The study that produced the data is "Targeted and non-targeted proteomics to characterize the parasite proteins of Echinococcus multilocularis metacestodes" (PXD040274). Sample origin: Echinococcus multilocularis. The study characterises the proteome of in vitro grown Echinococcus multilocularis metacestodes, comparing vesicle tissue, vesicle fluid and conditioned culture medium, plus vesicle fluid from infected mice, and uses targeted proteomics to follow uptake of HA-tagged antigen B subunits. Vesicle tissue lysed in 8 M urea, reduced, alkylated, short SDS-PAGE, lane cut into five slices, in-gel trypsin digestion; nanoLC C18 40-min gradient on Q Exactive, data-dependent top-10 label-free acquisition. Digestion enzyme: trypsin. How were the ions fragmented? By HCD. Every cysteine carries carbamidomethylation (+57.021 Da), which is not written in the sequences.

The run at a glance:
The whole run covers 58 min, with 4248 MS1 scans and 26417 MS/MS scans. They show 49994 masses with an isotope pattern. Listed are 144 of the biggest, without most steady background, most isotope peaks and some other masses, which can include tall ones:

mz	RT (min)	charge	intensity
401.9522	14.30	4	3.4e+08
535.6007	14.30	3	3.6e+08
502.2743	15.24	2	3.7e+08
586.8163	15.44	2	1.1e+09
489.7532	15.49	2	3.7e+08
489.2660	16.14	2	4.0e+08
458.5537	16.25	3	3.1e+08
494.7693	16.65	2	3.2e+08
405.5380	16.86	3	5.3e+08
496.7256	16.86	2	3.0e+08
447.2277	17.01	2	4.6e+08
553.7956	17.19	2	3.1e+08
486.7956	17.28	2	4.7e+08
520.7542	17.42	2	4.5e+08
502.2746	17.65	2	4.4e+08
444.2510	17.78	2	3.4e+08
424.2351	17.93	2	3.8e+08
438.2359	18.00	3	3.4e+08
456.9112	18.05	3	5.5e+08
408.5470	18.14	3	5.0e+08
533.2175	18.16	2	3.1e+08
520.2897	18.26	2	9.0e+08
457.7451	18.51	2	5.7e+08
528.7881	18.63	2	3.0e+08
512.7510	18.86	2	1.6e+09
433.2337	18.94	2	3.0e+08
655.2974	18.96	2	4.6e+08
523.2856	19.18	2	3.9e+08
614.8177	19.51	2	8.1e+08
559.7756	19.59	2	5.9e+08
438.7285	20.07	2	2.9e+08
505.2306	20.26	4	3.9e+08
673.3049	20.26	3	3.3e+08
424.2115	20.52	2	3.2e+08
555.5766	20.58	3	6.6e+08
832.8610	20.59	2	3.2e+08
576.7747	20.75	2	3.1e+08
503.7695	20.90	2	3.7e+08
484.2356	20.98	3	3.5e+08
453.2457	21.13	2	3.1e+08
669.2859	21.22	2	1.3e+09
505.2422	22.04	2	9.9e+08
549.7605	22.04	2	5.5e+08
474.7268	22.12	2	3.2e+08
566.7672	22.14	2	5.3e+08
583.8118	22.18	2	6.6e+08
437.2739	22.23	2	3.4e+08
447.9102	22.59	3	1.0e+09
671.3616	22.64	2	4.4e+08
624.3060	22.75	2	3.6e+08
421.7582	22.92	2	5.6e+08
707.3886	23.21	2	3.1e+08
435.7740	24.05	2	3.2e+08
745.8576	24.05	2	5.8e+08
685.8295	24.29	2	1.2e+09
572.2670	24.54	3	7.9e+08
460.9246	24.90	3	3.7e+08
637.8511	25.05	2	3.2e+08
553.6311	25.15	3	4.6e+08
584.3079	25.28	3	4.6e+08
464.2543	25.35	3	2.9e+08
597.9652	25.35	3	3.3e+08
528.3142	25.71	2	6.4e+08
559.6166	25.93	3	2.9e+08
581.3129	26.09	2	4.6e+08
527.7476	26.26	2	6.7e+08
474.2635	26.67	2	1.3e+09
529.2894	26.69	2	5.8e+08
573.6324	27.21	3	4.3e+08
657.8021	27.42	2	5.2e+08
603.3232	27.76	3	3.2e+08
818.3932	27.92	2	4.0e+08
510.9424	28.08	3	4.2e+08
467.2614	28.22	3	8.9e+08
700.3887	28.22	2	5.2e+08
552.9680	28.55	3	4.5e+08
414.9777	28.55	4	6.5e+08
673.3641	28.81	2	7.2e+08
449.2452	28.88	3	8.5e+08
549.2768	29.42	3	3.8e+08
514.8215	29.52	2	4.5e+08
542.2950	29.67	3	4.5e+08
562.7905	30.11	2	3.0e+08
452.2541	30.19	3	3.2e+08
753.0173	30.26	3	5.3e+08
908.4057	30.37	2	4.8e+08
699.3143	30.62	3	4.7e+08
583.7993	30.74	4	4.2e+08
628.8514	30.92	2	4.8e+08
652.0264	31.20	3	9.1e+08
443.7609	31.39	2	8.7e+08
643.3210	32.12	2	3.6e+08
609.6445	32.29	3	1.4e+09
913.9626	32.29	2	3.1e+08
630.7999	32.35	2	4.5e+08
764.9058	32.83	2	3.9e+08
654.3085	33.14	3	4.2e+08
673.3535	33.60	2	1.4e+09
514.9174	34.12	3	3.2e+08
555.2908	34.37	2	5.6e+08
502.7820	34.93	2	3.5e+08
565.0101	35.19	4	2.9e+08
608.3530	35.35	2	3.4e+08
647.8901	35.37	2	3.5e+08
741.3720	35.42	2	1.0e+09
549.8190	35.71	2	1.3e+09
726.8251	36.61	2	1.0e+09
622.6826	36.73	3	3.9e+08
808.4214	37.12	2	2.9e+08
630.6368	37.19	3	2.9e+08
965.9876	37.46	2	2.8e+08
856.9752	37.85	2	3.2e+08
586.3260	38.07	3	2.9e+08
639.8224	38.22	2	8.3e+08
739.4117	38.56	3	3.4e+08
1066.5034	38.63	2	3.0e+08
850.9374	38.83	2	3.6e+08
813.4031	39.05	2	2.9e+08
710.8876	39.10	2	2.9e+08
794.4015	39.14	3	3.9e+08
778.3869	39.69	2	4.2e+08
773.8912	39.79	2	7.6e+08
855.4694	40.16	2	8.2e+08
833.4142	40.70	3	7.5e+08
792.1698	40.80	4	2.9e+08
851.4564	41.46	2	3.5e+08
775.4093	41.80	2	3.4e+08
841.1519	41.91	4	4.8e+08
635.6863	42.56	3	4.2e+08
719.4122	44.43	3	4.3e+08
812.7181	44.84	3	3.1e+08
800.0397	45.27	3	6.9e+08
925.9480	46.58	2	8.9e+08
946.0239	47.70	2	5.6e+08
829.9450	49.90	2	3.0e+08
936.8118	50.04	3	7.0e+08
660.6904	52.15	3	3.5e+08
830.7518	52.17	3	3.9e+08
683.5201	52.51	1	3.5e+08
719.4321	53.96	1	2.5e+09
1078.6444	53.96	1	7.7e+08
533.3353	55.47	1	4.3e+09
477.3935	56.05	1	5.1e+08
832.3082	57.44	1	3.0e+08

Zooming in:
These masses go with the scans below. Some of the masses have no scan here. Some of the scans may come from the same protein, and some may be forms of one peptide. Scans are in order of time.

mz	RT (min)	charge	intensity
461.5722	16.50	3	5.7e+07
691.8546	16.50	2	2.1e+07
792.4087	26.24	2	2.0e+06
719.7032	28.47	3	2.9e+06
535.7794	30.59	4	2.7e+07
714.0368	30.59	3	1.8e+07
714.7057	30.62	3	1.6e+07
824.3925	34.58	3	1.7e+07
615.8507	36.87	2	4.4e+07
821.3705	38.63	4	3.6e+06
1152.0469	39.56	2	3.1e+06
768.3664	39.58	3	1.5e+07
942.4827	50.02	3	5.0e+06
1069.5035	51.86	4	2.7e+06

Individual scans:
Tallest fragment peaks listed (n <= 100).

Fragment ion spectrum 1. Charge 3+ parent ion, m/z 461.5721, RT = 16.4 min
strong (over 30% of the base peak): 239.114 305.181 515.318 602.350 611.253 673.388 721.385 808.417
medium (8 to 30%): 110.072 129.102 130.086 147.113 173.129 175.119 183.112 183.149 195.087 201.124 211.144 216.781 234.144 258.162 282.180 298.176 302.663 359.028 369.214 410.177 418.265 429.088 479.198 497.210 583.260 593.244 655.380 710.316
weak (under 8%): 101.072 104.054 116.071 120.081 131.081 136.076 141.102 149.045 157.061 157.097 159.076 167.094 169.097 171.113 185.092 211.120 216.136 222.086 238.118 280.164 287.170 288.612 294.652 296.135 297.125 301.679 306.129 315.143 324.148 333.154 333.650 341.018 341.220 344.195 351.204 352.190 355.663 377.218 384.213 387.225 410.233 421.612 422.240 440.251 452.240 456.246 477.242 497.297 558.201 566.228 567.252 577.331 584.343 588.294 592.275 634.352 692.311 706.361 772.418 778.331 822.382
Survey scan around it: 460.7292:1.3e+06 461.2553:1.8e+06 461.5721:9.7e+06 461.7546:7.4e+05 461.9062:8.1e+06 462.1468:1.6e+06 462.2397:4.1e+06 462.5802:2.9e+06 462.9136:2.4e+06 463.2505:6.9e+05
Best hit: THGGGSNVASPLASK (confidence 99%)
Assigned peaks: 147.113 y1, 234.144 y2, 305.181 y3, 418.265 y4, 515.318 y5, 258.162 y5^2+, 602.350 y6, 301.679 y6^2+, 673.388 y7, 239.114 b2, 296.135 b3, 410.177 b5, 497.210 b6, 611.253 b7, 306.129 b7^2+, 710.316 b8, 355.663 b8^2+, 129.102 y1-H2O, 130.086 y1-NH3, 216.136 y2-H2O, 287.170 y3-H2O, 201.124 y4-NH3^2+, 584.343 y6-H2O, 655.380 y7-H2O, 479.198 b6-H2O, 593.244 b7-H2O, 297.125 b7-H2O^2+, 692.311 b8-H2O, 211.120 a2, 583.260 a7, 131.081 internal-AS-CO, 157.097 internal-SP-CO, 159.076 internal-AS, 167.094 internal-HG-CO, 171.113 internal-VA, 183.149 internal-PL-CO, 185.092 internal-SP, 195.087 internal-HG, 211.144 internal-PL, 280.164 internal-SPL-H2O, 282.180 internal-PLA, 298.176 internal-SPL, 369.214 internal-ASPL, 110.072 Imm-H

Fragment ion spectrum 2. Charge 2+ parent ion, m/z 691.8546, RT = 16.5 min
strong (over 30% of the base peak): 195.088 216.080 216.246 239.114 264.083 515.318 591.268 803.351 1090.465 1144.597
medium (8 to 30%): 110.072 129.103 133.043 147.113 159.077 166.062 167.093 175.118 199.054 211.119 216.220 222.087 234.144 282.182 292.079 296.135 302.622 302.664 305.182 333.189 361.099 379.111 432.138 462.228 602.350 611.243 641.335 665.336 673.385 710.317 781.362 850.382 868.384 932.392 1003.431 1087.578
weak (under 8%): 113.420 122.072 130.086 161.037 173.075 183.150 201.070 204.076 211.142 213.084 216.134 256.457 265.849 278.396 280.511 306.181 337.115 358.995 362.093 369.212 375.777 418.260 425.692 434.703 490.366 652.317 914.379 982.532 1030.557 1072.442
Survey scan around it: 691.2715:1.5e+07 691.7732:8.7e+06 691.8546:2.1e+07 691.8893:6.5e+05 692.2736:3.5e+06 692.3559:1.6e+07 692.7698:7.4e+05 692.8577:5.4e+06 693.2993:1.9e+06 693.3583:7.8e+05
The same neutral mass as scan 1, at another charge and at about the same time. Shared peaks include that scan's b8, y1, y2, y3, y4, y5, y6 and y7.
Best hit: THGGGSNVASPLASK (confidence 99%)
Assigned peaks: 147.113 y1, 234.144 y2, 305.182 y3, 418.260 y4, 515.318 y5, 602.350 y6, 673.385 y7, 1030.557 y11, 1087.578 y12, 1144.597 y13, 641.335 y14^2+, 239.114 b2, 296.135 b3, 611.243 b7, 710.317 b8, 781.362 b9, 868.384 b10, 434.703 b10^2+, 129.103 y1-H2O, 130.086 y1-NH3, 216.134 y2-H2O, 850.382 b10-H2O, 425.692 b10-H2O^2+, 211.119 a2, 282.182 internal-PLA, 369.212 internal-ASPL, 110.072 Imm-H
Probably mixed in: CMSAEPDEESAR, charge 2, m/z 691.27; its peaks: 175.118 y1, 292.079 b2, 333.189 y3, 379.111 b3, 462.228 y4, 803.351 y7, 932.392 y8, 1003.431 y9, 1090.465 y10

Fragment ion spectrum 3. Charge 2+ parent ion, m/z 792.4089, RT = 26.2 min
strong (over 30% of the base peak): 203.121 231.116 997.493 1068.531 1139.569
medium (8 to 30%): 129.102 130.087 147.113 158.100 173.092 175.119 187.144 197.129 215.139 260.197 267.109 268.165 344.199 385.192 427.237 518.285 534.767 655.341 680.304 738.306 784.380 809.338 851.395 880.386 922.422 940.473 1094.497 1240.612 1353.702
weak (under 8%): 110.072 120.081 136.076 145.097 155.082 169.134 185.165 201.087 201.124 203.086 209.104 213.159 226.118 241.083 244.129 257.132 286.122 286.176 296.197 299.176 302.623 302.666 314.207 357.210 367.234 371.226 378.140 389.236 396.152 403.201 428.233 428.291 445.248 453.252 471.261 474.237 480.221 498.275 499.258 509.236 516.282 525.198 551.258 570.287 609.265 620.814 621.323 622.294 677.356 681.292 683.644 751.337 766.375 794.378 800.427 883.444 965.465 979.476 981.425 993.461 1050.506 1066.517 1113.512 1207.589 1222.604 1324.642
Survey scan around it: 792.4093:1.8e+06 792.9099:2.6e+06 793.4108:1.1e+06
Best hit: MVLTAAGGVEHEELK (confidence 99%)
Assigned peaks: 147.113 y1, 260.197 y2, 389.236 y3, 518.285 y4, 655.341 y5, 784.380 y6, 883.444 y7, 940.473 y8, 997.493 y9, 499.258 y9^2+, 1068.531 y10, 534.767 y10^2+, 1139.569 y11, 570.287 y11^2+, 1240.612 y12, 620.814 y12^2+, 1353.702 y13, 677.356 y13^2+, 231.116 b2, 344.199 b3, 445.248 b4, 516.282 b5, 800.427 b9, 1066.517 b11, 1324.642 b13, 129.102 y1-H2O, 130.087 y1-NH3, 371.226 y3-H2O, 766.375 y6-H2O, 979.476 y9-H2O, 1050.506 y10-H2O, 1222.604 y12-H2O, 427.237 b4-H2O, 498.275 b5-H2O, 203.121 a2, 145.097 internal-TA-CO, 155.082 internal-TA-H2O, 173.092 internal-TA, 185.165 internal-VL-CO, 187.144 internal-LT-CO, 197.129 internal-LT-H2O, 213.159 internal-VL, 215.139 internal-LT, 226.118 internal-TAA-H2O, 244.129 internal-TAA, 267.109 internal-EH, 268.165 internal-LTA-H2O, 286.176 internal-LTA, 296.197 internal-VLT-H2O, 314.207 internal-VLT, 357.210 internal-LTAA, 378.140 internal-EHE-H2O, 396.152 internal-EHE, 509.236 internal-HEEL, 110.072 Imm-H

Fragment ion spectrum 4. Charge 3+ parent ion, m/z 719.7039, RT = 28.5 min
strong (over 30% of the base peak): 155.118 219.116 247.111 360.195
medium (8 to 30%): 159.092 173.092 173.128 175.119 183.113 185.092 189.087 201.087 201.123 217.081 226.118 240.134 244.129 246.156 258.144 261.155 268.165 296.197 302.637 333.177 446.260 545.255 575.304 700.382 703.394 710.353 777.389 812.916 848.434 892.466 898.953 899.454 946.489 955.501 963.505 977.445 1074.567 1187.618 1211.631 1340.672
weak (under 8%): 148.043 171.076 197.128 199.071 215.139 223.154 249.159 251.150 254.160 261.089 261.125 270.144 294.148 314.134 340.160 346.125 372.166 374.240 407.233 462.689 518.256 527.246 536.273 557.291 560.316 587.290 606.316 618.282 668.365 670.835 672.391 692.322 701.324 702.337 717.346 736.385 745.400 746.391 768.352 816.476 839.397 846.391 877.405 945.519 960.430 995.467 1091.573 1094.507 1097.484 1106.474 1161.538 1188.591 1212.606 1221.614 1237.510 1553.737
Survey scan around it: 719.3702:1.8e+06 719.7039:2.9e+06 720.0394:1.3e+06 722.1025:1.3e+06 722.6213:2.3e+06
Best hit: M(+15.99)VLTAAGGVEHEELKELGEK at M+1 (confidence 99%)
Assigned peaks: 333.177 y3, 446.260 y4, 575.304 y5, 703.394 y6, 816.476 y7, 945.519 y8, 1074.567 y9, 1211.631 y10, 606.316 y10^2+, 1340.672 y11, 670.835 y11^2+, 777.389 y14^2+, 812.916 y15^2+, 848.434 y16^2+, 898.953 y17^2+, 955.501 y18^2+, 247.111 b2, 360.195 b3, 717.346 b8, 258.144 y2-H2O, 557.291 y5-H2O, 946.489 y18-H2O^2+, 183.113 b2-CH4SO, 296.197 b3-CH4SO, 219.116 a2, 226.118 internal-TAA-H2O, 244.129 internal-TAA, 899.454 y17^2+ M+1

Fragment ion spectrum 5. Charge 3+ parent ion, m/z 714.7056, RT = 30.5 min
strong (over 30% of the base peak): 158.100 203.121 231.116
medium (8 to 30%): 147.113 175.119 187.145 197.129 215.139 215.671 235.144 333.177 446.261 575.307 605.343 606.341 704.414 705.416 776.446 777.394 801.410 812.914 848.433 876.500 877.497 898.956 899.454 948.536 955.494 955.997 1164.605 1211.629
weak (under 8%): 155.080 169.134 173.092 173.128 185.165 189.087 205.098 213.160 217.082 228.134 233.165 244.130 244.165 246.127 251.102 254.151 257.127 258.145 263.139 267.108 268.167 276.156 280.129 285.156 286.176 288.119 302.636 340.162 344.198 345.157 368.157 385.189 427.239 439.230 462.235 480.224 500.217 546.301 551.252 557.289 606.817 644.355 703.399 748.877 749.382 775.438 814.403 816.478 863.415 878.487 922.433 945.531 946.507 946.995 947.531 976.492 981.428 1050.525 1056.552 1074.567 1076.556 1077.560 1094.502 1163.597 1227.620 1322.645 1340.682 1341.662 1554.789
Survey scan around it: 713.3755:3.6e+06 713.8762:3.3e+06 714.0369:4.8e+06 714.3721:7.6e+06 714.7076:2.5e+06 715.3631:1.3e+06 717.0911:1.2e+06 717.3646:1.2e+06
Best hit: MVLTAAGGVEHEELKELGEK at M+2 (confidence 99%)
Assigned peaks: 147.113 y1, 276.156 y2, 333.177 y3, 446.261 y4, 575.307 y5, 703.399 y6, 816.478 y7, 945.531 y8, 1074.567 y9, 1211.629 y10, 1340.682 y11, 748.877 y13^2+, 777.394 y14^2+, 812.914 y15^2+, 848.433 y16^2+, 898.956 y17^2+, 955.494 y18^2+, 231.116 b2, 344.198 b3, 258.145 y2-H2O, 557.289 y5-H2O, 1056.552 y9-H2O, 427.239 b4-H2O, 203.121 a2, 155.080 internal-TA-H2O, 173.092 internal-TA, 185.165 internal-VL-CO, 187.145 internal-LT-CO, 197.129 internal-LT-H2O, 213.160 internal-VL, 215.139 internal-LT, 244.130 internal-TAA, 257.127 internal-AAGG, 267.108 internal-EH, 268.167 internal-LTA-H2O, 285.156 internal-AGGV, 286.176 internal-LTA, 749.382 y13^2+ M+1, 899.454 y17^2+ M+1, 955.997 y18^2+ M+1

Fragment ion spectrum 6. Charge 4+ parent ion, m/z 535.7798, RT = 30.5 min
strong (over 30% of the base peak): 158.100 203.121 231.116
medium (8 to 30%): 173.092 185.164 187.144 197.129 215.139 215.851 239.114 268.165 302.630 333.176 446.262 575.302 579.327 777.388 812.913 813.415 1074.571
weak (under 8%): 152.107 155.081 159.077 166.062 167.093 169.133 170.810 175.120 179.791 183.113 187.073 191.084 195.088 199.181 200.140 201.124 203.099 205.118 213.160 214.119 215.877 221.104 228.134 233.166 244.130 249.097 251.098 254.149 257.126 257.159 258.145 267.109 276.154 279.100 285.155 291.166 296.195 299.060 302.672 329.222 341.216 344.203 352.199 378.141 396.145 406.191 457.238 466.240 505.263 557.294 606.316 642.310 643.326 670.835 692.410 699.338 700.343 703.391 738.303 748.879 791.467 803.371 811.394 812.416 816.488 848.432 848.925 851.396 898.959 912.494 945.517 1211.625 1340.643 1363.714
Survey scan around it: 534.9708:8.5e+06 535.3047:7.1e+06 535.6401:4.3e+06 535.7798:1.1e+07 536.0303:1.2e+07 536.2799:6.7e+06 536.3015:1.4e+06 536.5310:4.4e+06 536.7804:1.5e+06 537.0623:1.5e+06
Relative to scan 3, this peptide measures about 556.29 Da heavier. Recurring here: that scan's b2 and b3. Moved by the same mass: that scan's y1 to 703.391 (y6 here), y2 to 816.488 (y7 here), y3 to 945.517 (y8 here), y4 to 1074.571 (y9 here), y5 to 1211.625 (y10 here).
Best hit: MVLTAAGGVEHEELKELGEK (confidence 99%)
Assigned peaks: 276.154 y2, 333.176 y3, 167.093 y3^2+, 446.262 y4, 575.302 y5, 703.391 y6, 352.199 y6^2+, 816.488 y7, 945.517 y8, 1074.571 y9, 1211.625 y10, 606.316 y10^2+, 1340.643 y11, 670.835 y11^2+, 748.879 y13^2+, 777.388 y14^2+, 812.913 y15^2+, 848.432 y16^2+, 898.959 y17^2+, 231.116 b2, 344.203 b3, 258.145 y2-H2O, 557.294 y5-H2O, 203.121 a2, 214.119 internal-GGV, 244.130 internal-TAA, 257.126 internal-AAGG, 285.155 internal-AGGV, 813.415 y15^2+ M+1
Probably mixed in: THINLIVIGHVDSGK, charge 3, m/z 534.97; its peaks: 239.114 b2, 291.166 y3, 406.191 y4, 466.240 b4, 505.263 y5, 579.327 b5, 692.410 b6, 699.338 y7

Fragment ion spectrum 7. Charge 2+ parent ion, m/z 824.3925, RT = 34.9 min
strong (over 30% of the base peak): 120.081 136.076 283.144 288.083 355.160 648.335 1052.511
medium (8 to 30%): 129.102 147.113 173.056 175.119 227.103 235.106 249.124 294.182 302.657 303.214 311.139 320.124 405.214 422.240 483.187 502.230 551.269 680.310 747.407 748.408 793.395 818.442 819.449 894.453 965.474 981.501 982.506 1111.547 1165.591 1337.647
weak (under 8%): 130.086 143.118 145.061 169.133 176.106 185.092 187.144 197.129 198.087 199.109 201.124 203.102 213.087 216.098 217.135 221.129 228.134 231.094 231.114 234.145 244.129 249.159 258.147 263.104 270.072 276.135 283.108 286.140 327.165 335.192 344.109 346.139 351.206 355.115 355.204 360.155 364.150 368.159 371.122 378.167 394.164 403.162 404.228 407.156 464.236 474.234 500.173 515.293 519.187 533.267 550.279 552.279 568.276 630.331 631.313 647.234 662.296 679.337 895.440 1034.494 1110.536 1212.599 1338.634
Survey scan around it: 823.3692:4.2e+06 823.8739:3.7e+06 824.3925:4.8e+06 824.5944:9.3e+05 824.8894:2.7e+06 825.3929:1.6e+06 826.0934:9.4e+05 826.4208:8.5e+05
Best hit: YFGDISATLESETSK (confidence 99%)
Assigned peaks: 147.113 y1, 234.145 y2, 335.192 y3, 464.236 y4, 551.269 y5, 680.310 y6, 793.395 y7, 894.453 y8, 965.474 y9, 1052.511 y10, 1165.591 y11, 1337.647 y13, 311.139 b2, 368.159 b3, 483.187 b4, 129.102 y1-H2O, 130.086 y1-NH3, 662.296 y6-H2O, 474.234 y9-H2O^2+, 1034.494 y10-H2O, 283.144 a2, 145.061 internal-GD-CO, 173.056 internal-GD, 201.124 internal-IS, 286.140 internal-GDI, 320.124 internal-FGD, 120.081 Imm-F, 136.076 Imm-Y

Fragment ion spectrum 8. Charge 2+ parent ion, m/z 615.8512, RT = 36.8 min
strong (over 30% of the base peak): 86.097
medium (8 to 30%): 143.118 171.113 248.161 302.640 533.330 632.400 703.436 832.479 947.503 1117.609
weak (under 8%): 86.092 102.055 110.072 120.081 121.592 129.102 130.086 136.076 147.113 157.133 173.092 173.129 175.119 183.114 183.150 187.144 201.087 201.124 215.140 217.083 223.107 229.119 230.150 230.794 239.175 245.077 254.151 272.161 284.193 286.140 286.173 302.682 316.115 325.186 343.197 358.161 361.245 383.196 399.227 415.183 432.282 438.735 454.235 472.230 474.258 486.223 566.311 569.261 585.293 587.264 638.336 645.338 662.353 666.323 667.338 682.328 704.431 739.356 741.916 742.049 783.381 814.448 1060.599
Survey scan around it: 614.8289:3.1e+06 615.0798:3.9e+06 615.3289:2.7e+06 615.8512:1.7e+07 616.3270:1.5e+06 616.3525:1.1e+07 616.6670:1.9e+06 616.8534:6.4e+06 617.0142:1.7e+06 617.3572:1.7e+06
Best hit: IGLDEAVTALTK (confidence 99%)
Assigned peaks: 147.113 y1, 248.161 y2, 361.245 y3, 432.282 y4, 533.330 y5, 632.400 y6, 703.436 y7, 832.479 y8, 947.503 y9, 474.258 y9^2+, 1060.599 y10, 1117.609 y11, 171.113 b2, 399.227 b4, 129.102 y1-H2O, 130.086 y1-NH3, 230.150 y2-H2O, 143.118 a2, 173.092 internal-TA, 173.129 internal-VT-CO, 183.114 internal-VT-H2O, 187.144 internal-LT-CO, 201.087 internal-EA, 201.124 internal-VT, 215.140 internal-LT, 217.083 internal-DE-CO, 229.119 internal-LD, 245.077 internal-DE, 254.151 internal-AVT-H2O, 272.161 internal-AVT, 286.140 internal-GLD, 316.115 internal-DEA, 343.197 internal-AVTA, 358.161 internal-LDE, 415.183 internal-GLDE, 86.097 Imm-L/I, 102.055 Imm-E

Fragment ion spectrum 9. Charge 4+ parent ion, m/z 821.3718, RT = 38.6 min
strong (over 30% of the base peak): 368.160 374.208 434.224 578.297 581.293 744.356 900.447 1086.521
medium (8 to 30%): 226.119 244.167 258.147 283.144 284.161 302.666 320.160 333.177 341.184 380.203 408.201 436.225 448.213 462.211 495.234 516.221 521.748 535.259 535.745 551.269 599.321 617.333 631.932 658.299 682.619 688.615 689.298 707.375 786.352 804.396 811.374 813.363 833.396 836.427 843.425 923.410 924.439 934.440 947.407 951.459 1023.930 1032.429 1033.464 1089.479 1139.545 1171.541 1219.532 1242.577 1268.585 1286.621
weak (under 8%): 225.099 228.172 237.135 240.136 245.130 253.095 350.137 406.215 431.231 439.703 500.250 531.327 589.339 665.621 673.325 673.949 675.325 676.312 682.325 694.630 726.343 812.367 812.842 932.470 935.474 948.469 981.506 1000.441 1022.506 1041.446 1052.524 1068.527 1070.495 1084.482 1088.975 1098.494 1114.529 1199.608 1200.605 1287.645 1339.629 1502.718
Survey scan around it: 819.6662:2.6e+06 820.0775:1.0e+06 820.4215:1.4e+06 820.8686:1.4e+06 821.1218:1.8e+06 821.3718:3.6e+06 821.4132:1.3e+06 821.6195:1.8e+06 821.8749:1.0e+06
Best hit: GNVHSYQHFFTCYHDTSLWGVYFTGEK at M+2 (confidence 99%)
Assigned peaks: 333.177 y3, 434.224 y4, 581.293 y5, 744.356 y6, 843.425 y7, 900.447 y8, 1086.521 y9, 1199.608 y10, 1286.621 y11, 1502.718 y13, 408.201 b4, 495.234 b5, 658.299 b6, 786.352 b7, 923.410 b8, 462.211 b8^2+, 1070.495 b9, 535.745 b9^2+, 947.407 b15^2+, 631.932 b15^3+, 665.621 b16^3+, 1041.446 b17^2+, 694.630 b17^3+, 1219.532 b20^2+, 813.363 b20^3+, 258.147 y2-H2O, 726.343 y6-H2O, 1068.527 y9-H2O, 535.259 y9-NH3^2+, 811.374 y14-H2O^2+, 1023.930 y17-NH3^2+, 812.842 b13-NH3^2+, 1032.429 b17-H2O^2+, 1088.975 b18-H2O^2+, 1089.479 b18-NH3^2+, 380.203 a4, 225.099 internal-HS, 237.135 internal-VH, 253.095 internal-HD, 320.160 internal-GVY, 516.221 internal-HSYQ, 1200.605 y10 M+1

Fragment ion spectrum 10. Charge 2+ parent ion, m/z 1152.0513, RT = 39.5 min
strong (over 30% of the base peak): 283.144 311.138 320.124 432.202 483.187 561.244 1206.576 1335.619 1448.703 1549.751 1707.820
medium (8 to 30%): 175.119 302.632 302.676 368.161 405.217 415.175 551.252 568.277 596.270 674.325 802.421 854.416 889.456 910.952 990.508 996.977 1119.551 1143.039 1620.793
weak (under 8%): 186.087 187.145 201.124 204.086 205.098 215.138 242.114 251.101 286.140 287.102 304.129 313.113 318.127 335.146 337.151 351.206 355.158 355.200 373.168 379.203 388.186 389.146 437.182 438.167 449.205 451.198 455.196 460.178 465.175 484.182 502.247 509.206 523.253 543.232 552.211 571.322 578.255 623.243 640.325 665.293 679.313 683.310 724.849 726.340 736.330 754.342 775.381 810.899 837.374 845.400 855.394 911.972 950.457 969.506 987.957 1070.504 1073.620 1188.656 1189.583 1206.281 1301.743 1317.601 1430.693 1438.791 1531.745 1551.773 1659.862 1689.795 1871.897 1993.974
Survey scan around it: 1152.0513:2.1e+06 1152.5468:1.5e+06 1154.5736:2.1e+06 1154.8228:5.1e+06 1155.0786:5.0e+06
Against scan 7, the neutral mass is about 655.32 Da heavier. The peaks in common include that scan's b2, b3 and b4. Shifted by that mass: that scan's y1 to 802.421 (y6 here), y2 to 889.456 (y7 here), y3 to 990.508 (y8 here), y4 to 1119.551 (y9 here), y5 to 1206.576 (y10 here).
Best hit: YFGDISATLESETSKLEPCR (confidence 99%)
Assigned peaks: 175.119 y1, 335.146 y2, 432.202 y3, 561.244 y4, 674.325 y5, 802.421 y6, 889.456 y7, 990.508 y8, 1119.551 y9, 1206.576 y10, 1335.619 y11, 1448.703 y12, 724.849 y12^2+, 1549.751 y13, 775.381 y13^2+, 1620.793 y14, 810.899 y14^2+, 1707.820 y15, 854.416 y15^2+, 910.952 y16^2+, 996.977 y18^2+, 1070.504 y19^2+, 311.138 b2, 368.161 b3, 483.187 b4, 596.270 b5, 683.310 b6, 754.342 b7, 855.394 b8, 1871.897 b17, 318.127 y2-NH3, 415.175 y3-NH3, 543.232 y4-H2O, 1317.601 y11-H2O, 1430.693 y12-H2O, 1531.745 y13-H2O, 1689.795 y15-H2O, 845.400 y15-H2O^2+, 465.175 b4-H2O, 578.255 b5-H2O, 665.293 b6-H2O, 736.330 b7-H2O, 837.374 b8-H2O, 950.457 b9-H2O, 283.144 a2, 568.277 a5, 726.340 a7, 1143.039 precursor-H2O^2+, 187.145 internal-TL-CO, 201.124 internal-IS, 205.098 internal-FG, 215.138 internal-TL, 286.140 internal-GDI, 320.124 internal-FGD

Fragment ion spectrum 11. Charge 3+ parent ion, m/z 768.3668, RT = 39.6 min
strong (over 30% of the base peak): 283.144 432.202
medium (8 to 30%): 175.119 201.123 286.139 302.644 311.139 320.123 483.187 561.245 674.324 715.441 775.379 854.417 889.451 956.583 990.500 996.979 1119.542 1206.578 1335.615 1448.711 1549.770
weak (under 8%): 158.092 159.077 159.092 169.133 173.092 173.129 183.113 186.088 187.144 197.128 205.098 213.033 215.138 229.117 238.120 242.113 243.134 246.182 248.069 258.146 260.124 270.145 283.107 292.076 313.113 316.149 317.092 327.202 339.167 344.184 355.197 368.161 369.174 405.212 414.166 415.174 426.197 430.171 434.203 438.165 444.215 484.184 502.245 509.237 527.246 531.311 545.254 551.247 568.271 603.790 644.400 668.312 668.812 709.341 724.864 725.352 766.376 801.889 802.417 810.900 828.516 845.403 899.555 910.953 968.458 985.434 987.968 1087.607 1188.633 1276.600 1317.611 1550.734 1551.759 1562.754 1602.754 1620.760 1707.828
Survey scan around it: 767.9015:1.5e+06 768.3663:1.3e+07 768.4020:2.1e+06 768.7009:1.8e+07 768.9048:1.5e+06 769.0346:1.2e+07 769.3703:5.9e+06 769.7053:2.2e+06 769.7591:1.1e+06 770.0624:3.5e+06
The same neutral mass as scan 10, in a different charge state and at about the same time. Recurring here: scan 10's y13, y13^2+, y14, y14^2+, y15, y15^2+, y16^2+ and y18^2+.
Best hit: YFGDISATLESETSKLEPCR (confidence 99%)
Assigned peaks: 175.119 y1, 432.202 y3, 561.245 y4, 674.324 y5, 802.417 y6, 889.451 y7, 990.500 y8, 1119.542 y9, 1206.578 y10, 603.790 y10^2+, 1335.615 y11, 668.312 y11^2+, 1448.711 y12, 724.864 y12^2+, 1549.770 y13, 775.379 y13^2+, 1620.760 y14, 810.900 y14^2+, 1707.828 y15, 854.417 y15^2+, 910.953 y16^2+, 996.979 y18^2+, 311.139 b2, 368.161 b3, 483.187 b4, 968.458 b9, 158.092 y1-NH3, 415.174 y3-NH3, 1317.611 y11-H2O, 766.376 y13-H2O^2+, 1602.754 y14-H2O, 801.889 y14-H2O^2+, 845.403 y15-H2O^2+, 987.968 y18-H2O^2+, 283.144 a2, 159.077 internal-SA, 173.092 internal-AT, 187.144 internal-TL-CO, 197.128 internal-TL-H2O, 205.098 internal-FG, 215.138 internal-TL, 229.117 internal-DI, 242.113 internal-SAT-H2O, 243.134 internal-LE, 260.124 internal-SAT, 286.139 internal-GDI, 316.149 internal-DIS, 320.123 internal-FGD, 344.184 internal-TLE, 668.812 y11^2+ M+1
Probably mixed in: LSSCMGAIAIGDLVK, charge 2, m/z 767.90; its peaks: 201.123 b2, 246.182 y2, 531.311 y5, 644.400 y6, 828.516 y8, 899.555 y9

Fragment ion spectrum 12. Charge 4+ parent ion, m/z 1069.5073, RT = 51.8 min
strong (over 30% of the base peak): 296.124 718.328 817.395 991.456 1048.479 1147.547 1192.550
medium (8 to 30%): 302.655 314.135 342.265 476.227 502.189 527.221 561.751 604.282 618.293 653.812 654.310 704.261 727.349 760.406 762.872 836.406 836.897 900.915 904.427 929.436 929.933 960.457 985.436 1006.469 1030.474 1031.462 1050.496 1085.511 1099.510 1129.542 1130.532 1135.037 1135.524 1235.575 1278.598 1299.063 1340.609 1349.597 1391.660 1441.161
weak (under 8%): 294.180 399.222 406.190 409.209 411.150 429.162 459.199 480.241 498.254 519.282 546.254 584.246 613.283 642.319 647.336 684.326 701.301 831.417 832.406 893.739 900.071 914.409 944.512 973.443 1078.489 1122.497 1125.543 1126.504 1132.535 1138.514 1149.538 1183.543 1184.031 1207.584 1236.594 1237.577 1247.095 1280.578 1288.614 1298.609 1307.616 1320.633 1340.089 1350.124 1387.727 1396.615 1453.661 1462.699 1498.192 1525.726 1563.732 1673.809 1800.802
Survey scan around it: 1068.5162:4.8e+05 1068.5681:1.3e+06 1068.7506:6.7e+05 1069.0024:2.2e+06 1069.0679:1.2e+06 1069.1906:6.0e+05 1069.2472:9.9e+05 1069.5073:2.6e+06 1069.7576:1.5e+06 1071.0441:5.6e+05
Best hit: DRDDAMPLAHIAFAFEGPGWADPDTLALMVGSSVNGAWDR at M+3 (confidence 99%)
Assigned peaks: 476.227 y3, 604.282 y5, 718.328 y6, 817.395 y7, 409.209 y7^2+, 904.427 y8, 991.456 y9, 1048.479 y10, 1147.547 y11, 1278.598 y12, 1391.660 y13, 1462.699 y14, 1236.594 y24^2+, 502.189 b4, 704.261 b6, 914.409 b8, 985.436 b9, 1122.497 b10, 561.751 b10^2+, 1235.575 b11, 618.293 b11^2+, 653.812 b12^2+, 1453.661 b13, 727.349 b13^2+, 762.872 b14^2+, 836.406 b15^2+, 1800.802 b16, 900.915 b16^2+, 929.436 b17^2+, 1006.469 b19^2+, 1099.510 b20^2+, 1135.037 b21^2+, 1192.550 b22^2+, 1441.161 b27^2+, 459.199 y3-NH3, 701.301 y6-NH3, 973.443 y9-H2O, 1030.474 y10-H2O, 1031.462 y10-NH3, 1129.542 y11-H2O, 1130.532 y11-NH3, 1288.614 b12-H2O, 1126.504 b21-NH3^2+, 1183.543 b22-H2O^2+, 1184.031 b22-NH3^2+, 1340.089 b25-H2O^2+, 1340.609 b25-NH3^2+, 1396.615 b26-H2O^2+, 1207.584 a11, 296.124 internal-PDT-H2O, 314.135 internal-PDT, 429.162 internal-DPDT, 498.254 internal-PDTLA, 527.221 internal-PGWAD, 654.310 b12^2+ M+1, 929.933 b17^2+ M+1

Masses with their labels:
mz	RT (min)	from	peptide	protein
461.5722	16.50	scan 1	THGGGSNVASPLASK	Mitochondrial-processing peptidase subunit beta (A0A087VZ00)
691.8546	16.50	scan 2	THGGGSNVASPLASK	Mitochondrial-processing peptidase subunit beta (A0A087VZ00)
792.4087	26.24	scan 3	MVLTAAGGVEHEELK	Mitochondrial-processing peptidase subunit beta (A0A087VZ00)
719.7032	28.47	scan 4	M(+15.99)VLTAAGGVEHEELKELGEK at M+1	Mitochondrial-processing peptidase subunit beta (A0A087VZ00)
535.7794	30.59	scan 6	MVLTAAGGVEHEELKELGEK	Mitochondrial-processing peptidase subunit beta (A0A087VZ00)
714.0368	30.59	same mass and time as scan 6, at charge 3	MVLTAAGGVEHEELKELGEK	Mitochondrial-processing peptidase subunit beta (A0A087VZ00)
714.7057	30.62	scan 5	MVLTAAGGVEHEELKELGEK at M+2	Mitochondrial-processing peptidase subunit beta (A0A087VZ00)
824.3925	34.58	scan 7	YFGDISATLESETSK	Mitochondrial-processing peptidase subunit beta (A0A087VZ00)
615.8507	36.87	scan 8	IGLDEAVTALTK	Mitochondrial-processing peptidase subunit beta (A0A087VZ00)
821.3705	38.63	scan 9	GNVHSYQHFFTCYHDTSLWGVYFTGEK at M+2	Mitochondrial-processing peptidase subunit beta (A0A087VZ00)
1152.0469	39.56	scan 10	YFGDISATLESETSKLEPCR	Mitochondrial-processing peptidase subunit beta (A0A087VZ00)
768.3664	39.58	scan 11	YFGDISATLESETSKLEPCR	Mitochondrial-processing peptidase subunit beta (A0A087VZ00)
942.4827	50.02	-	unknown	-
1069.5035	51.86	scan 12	DRDDAMPLAHIAFAFEGPGWADPDTLALMVGSSVNGAWDR at M+3	Mitochondrial-processing peptidase subunit beta (A0A087VZ00)

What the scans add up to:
- Scans 1, 2, 3, 4, 5, 6, 7, 8, 9, 10, 11 and 12: 8 peptides of Mitochondrial-processing peptidase subunit beta (EmuJ_000113700, A0A087VZ00). These scans cover residues 221-260, 268-322 and 327-365 of its 471 residues.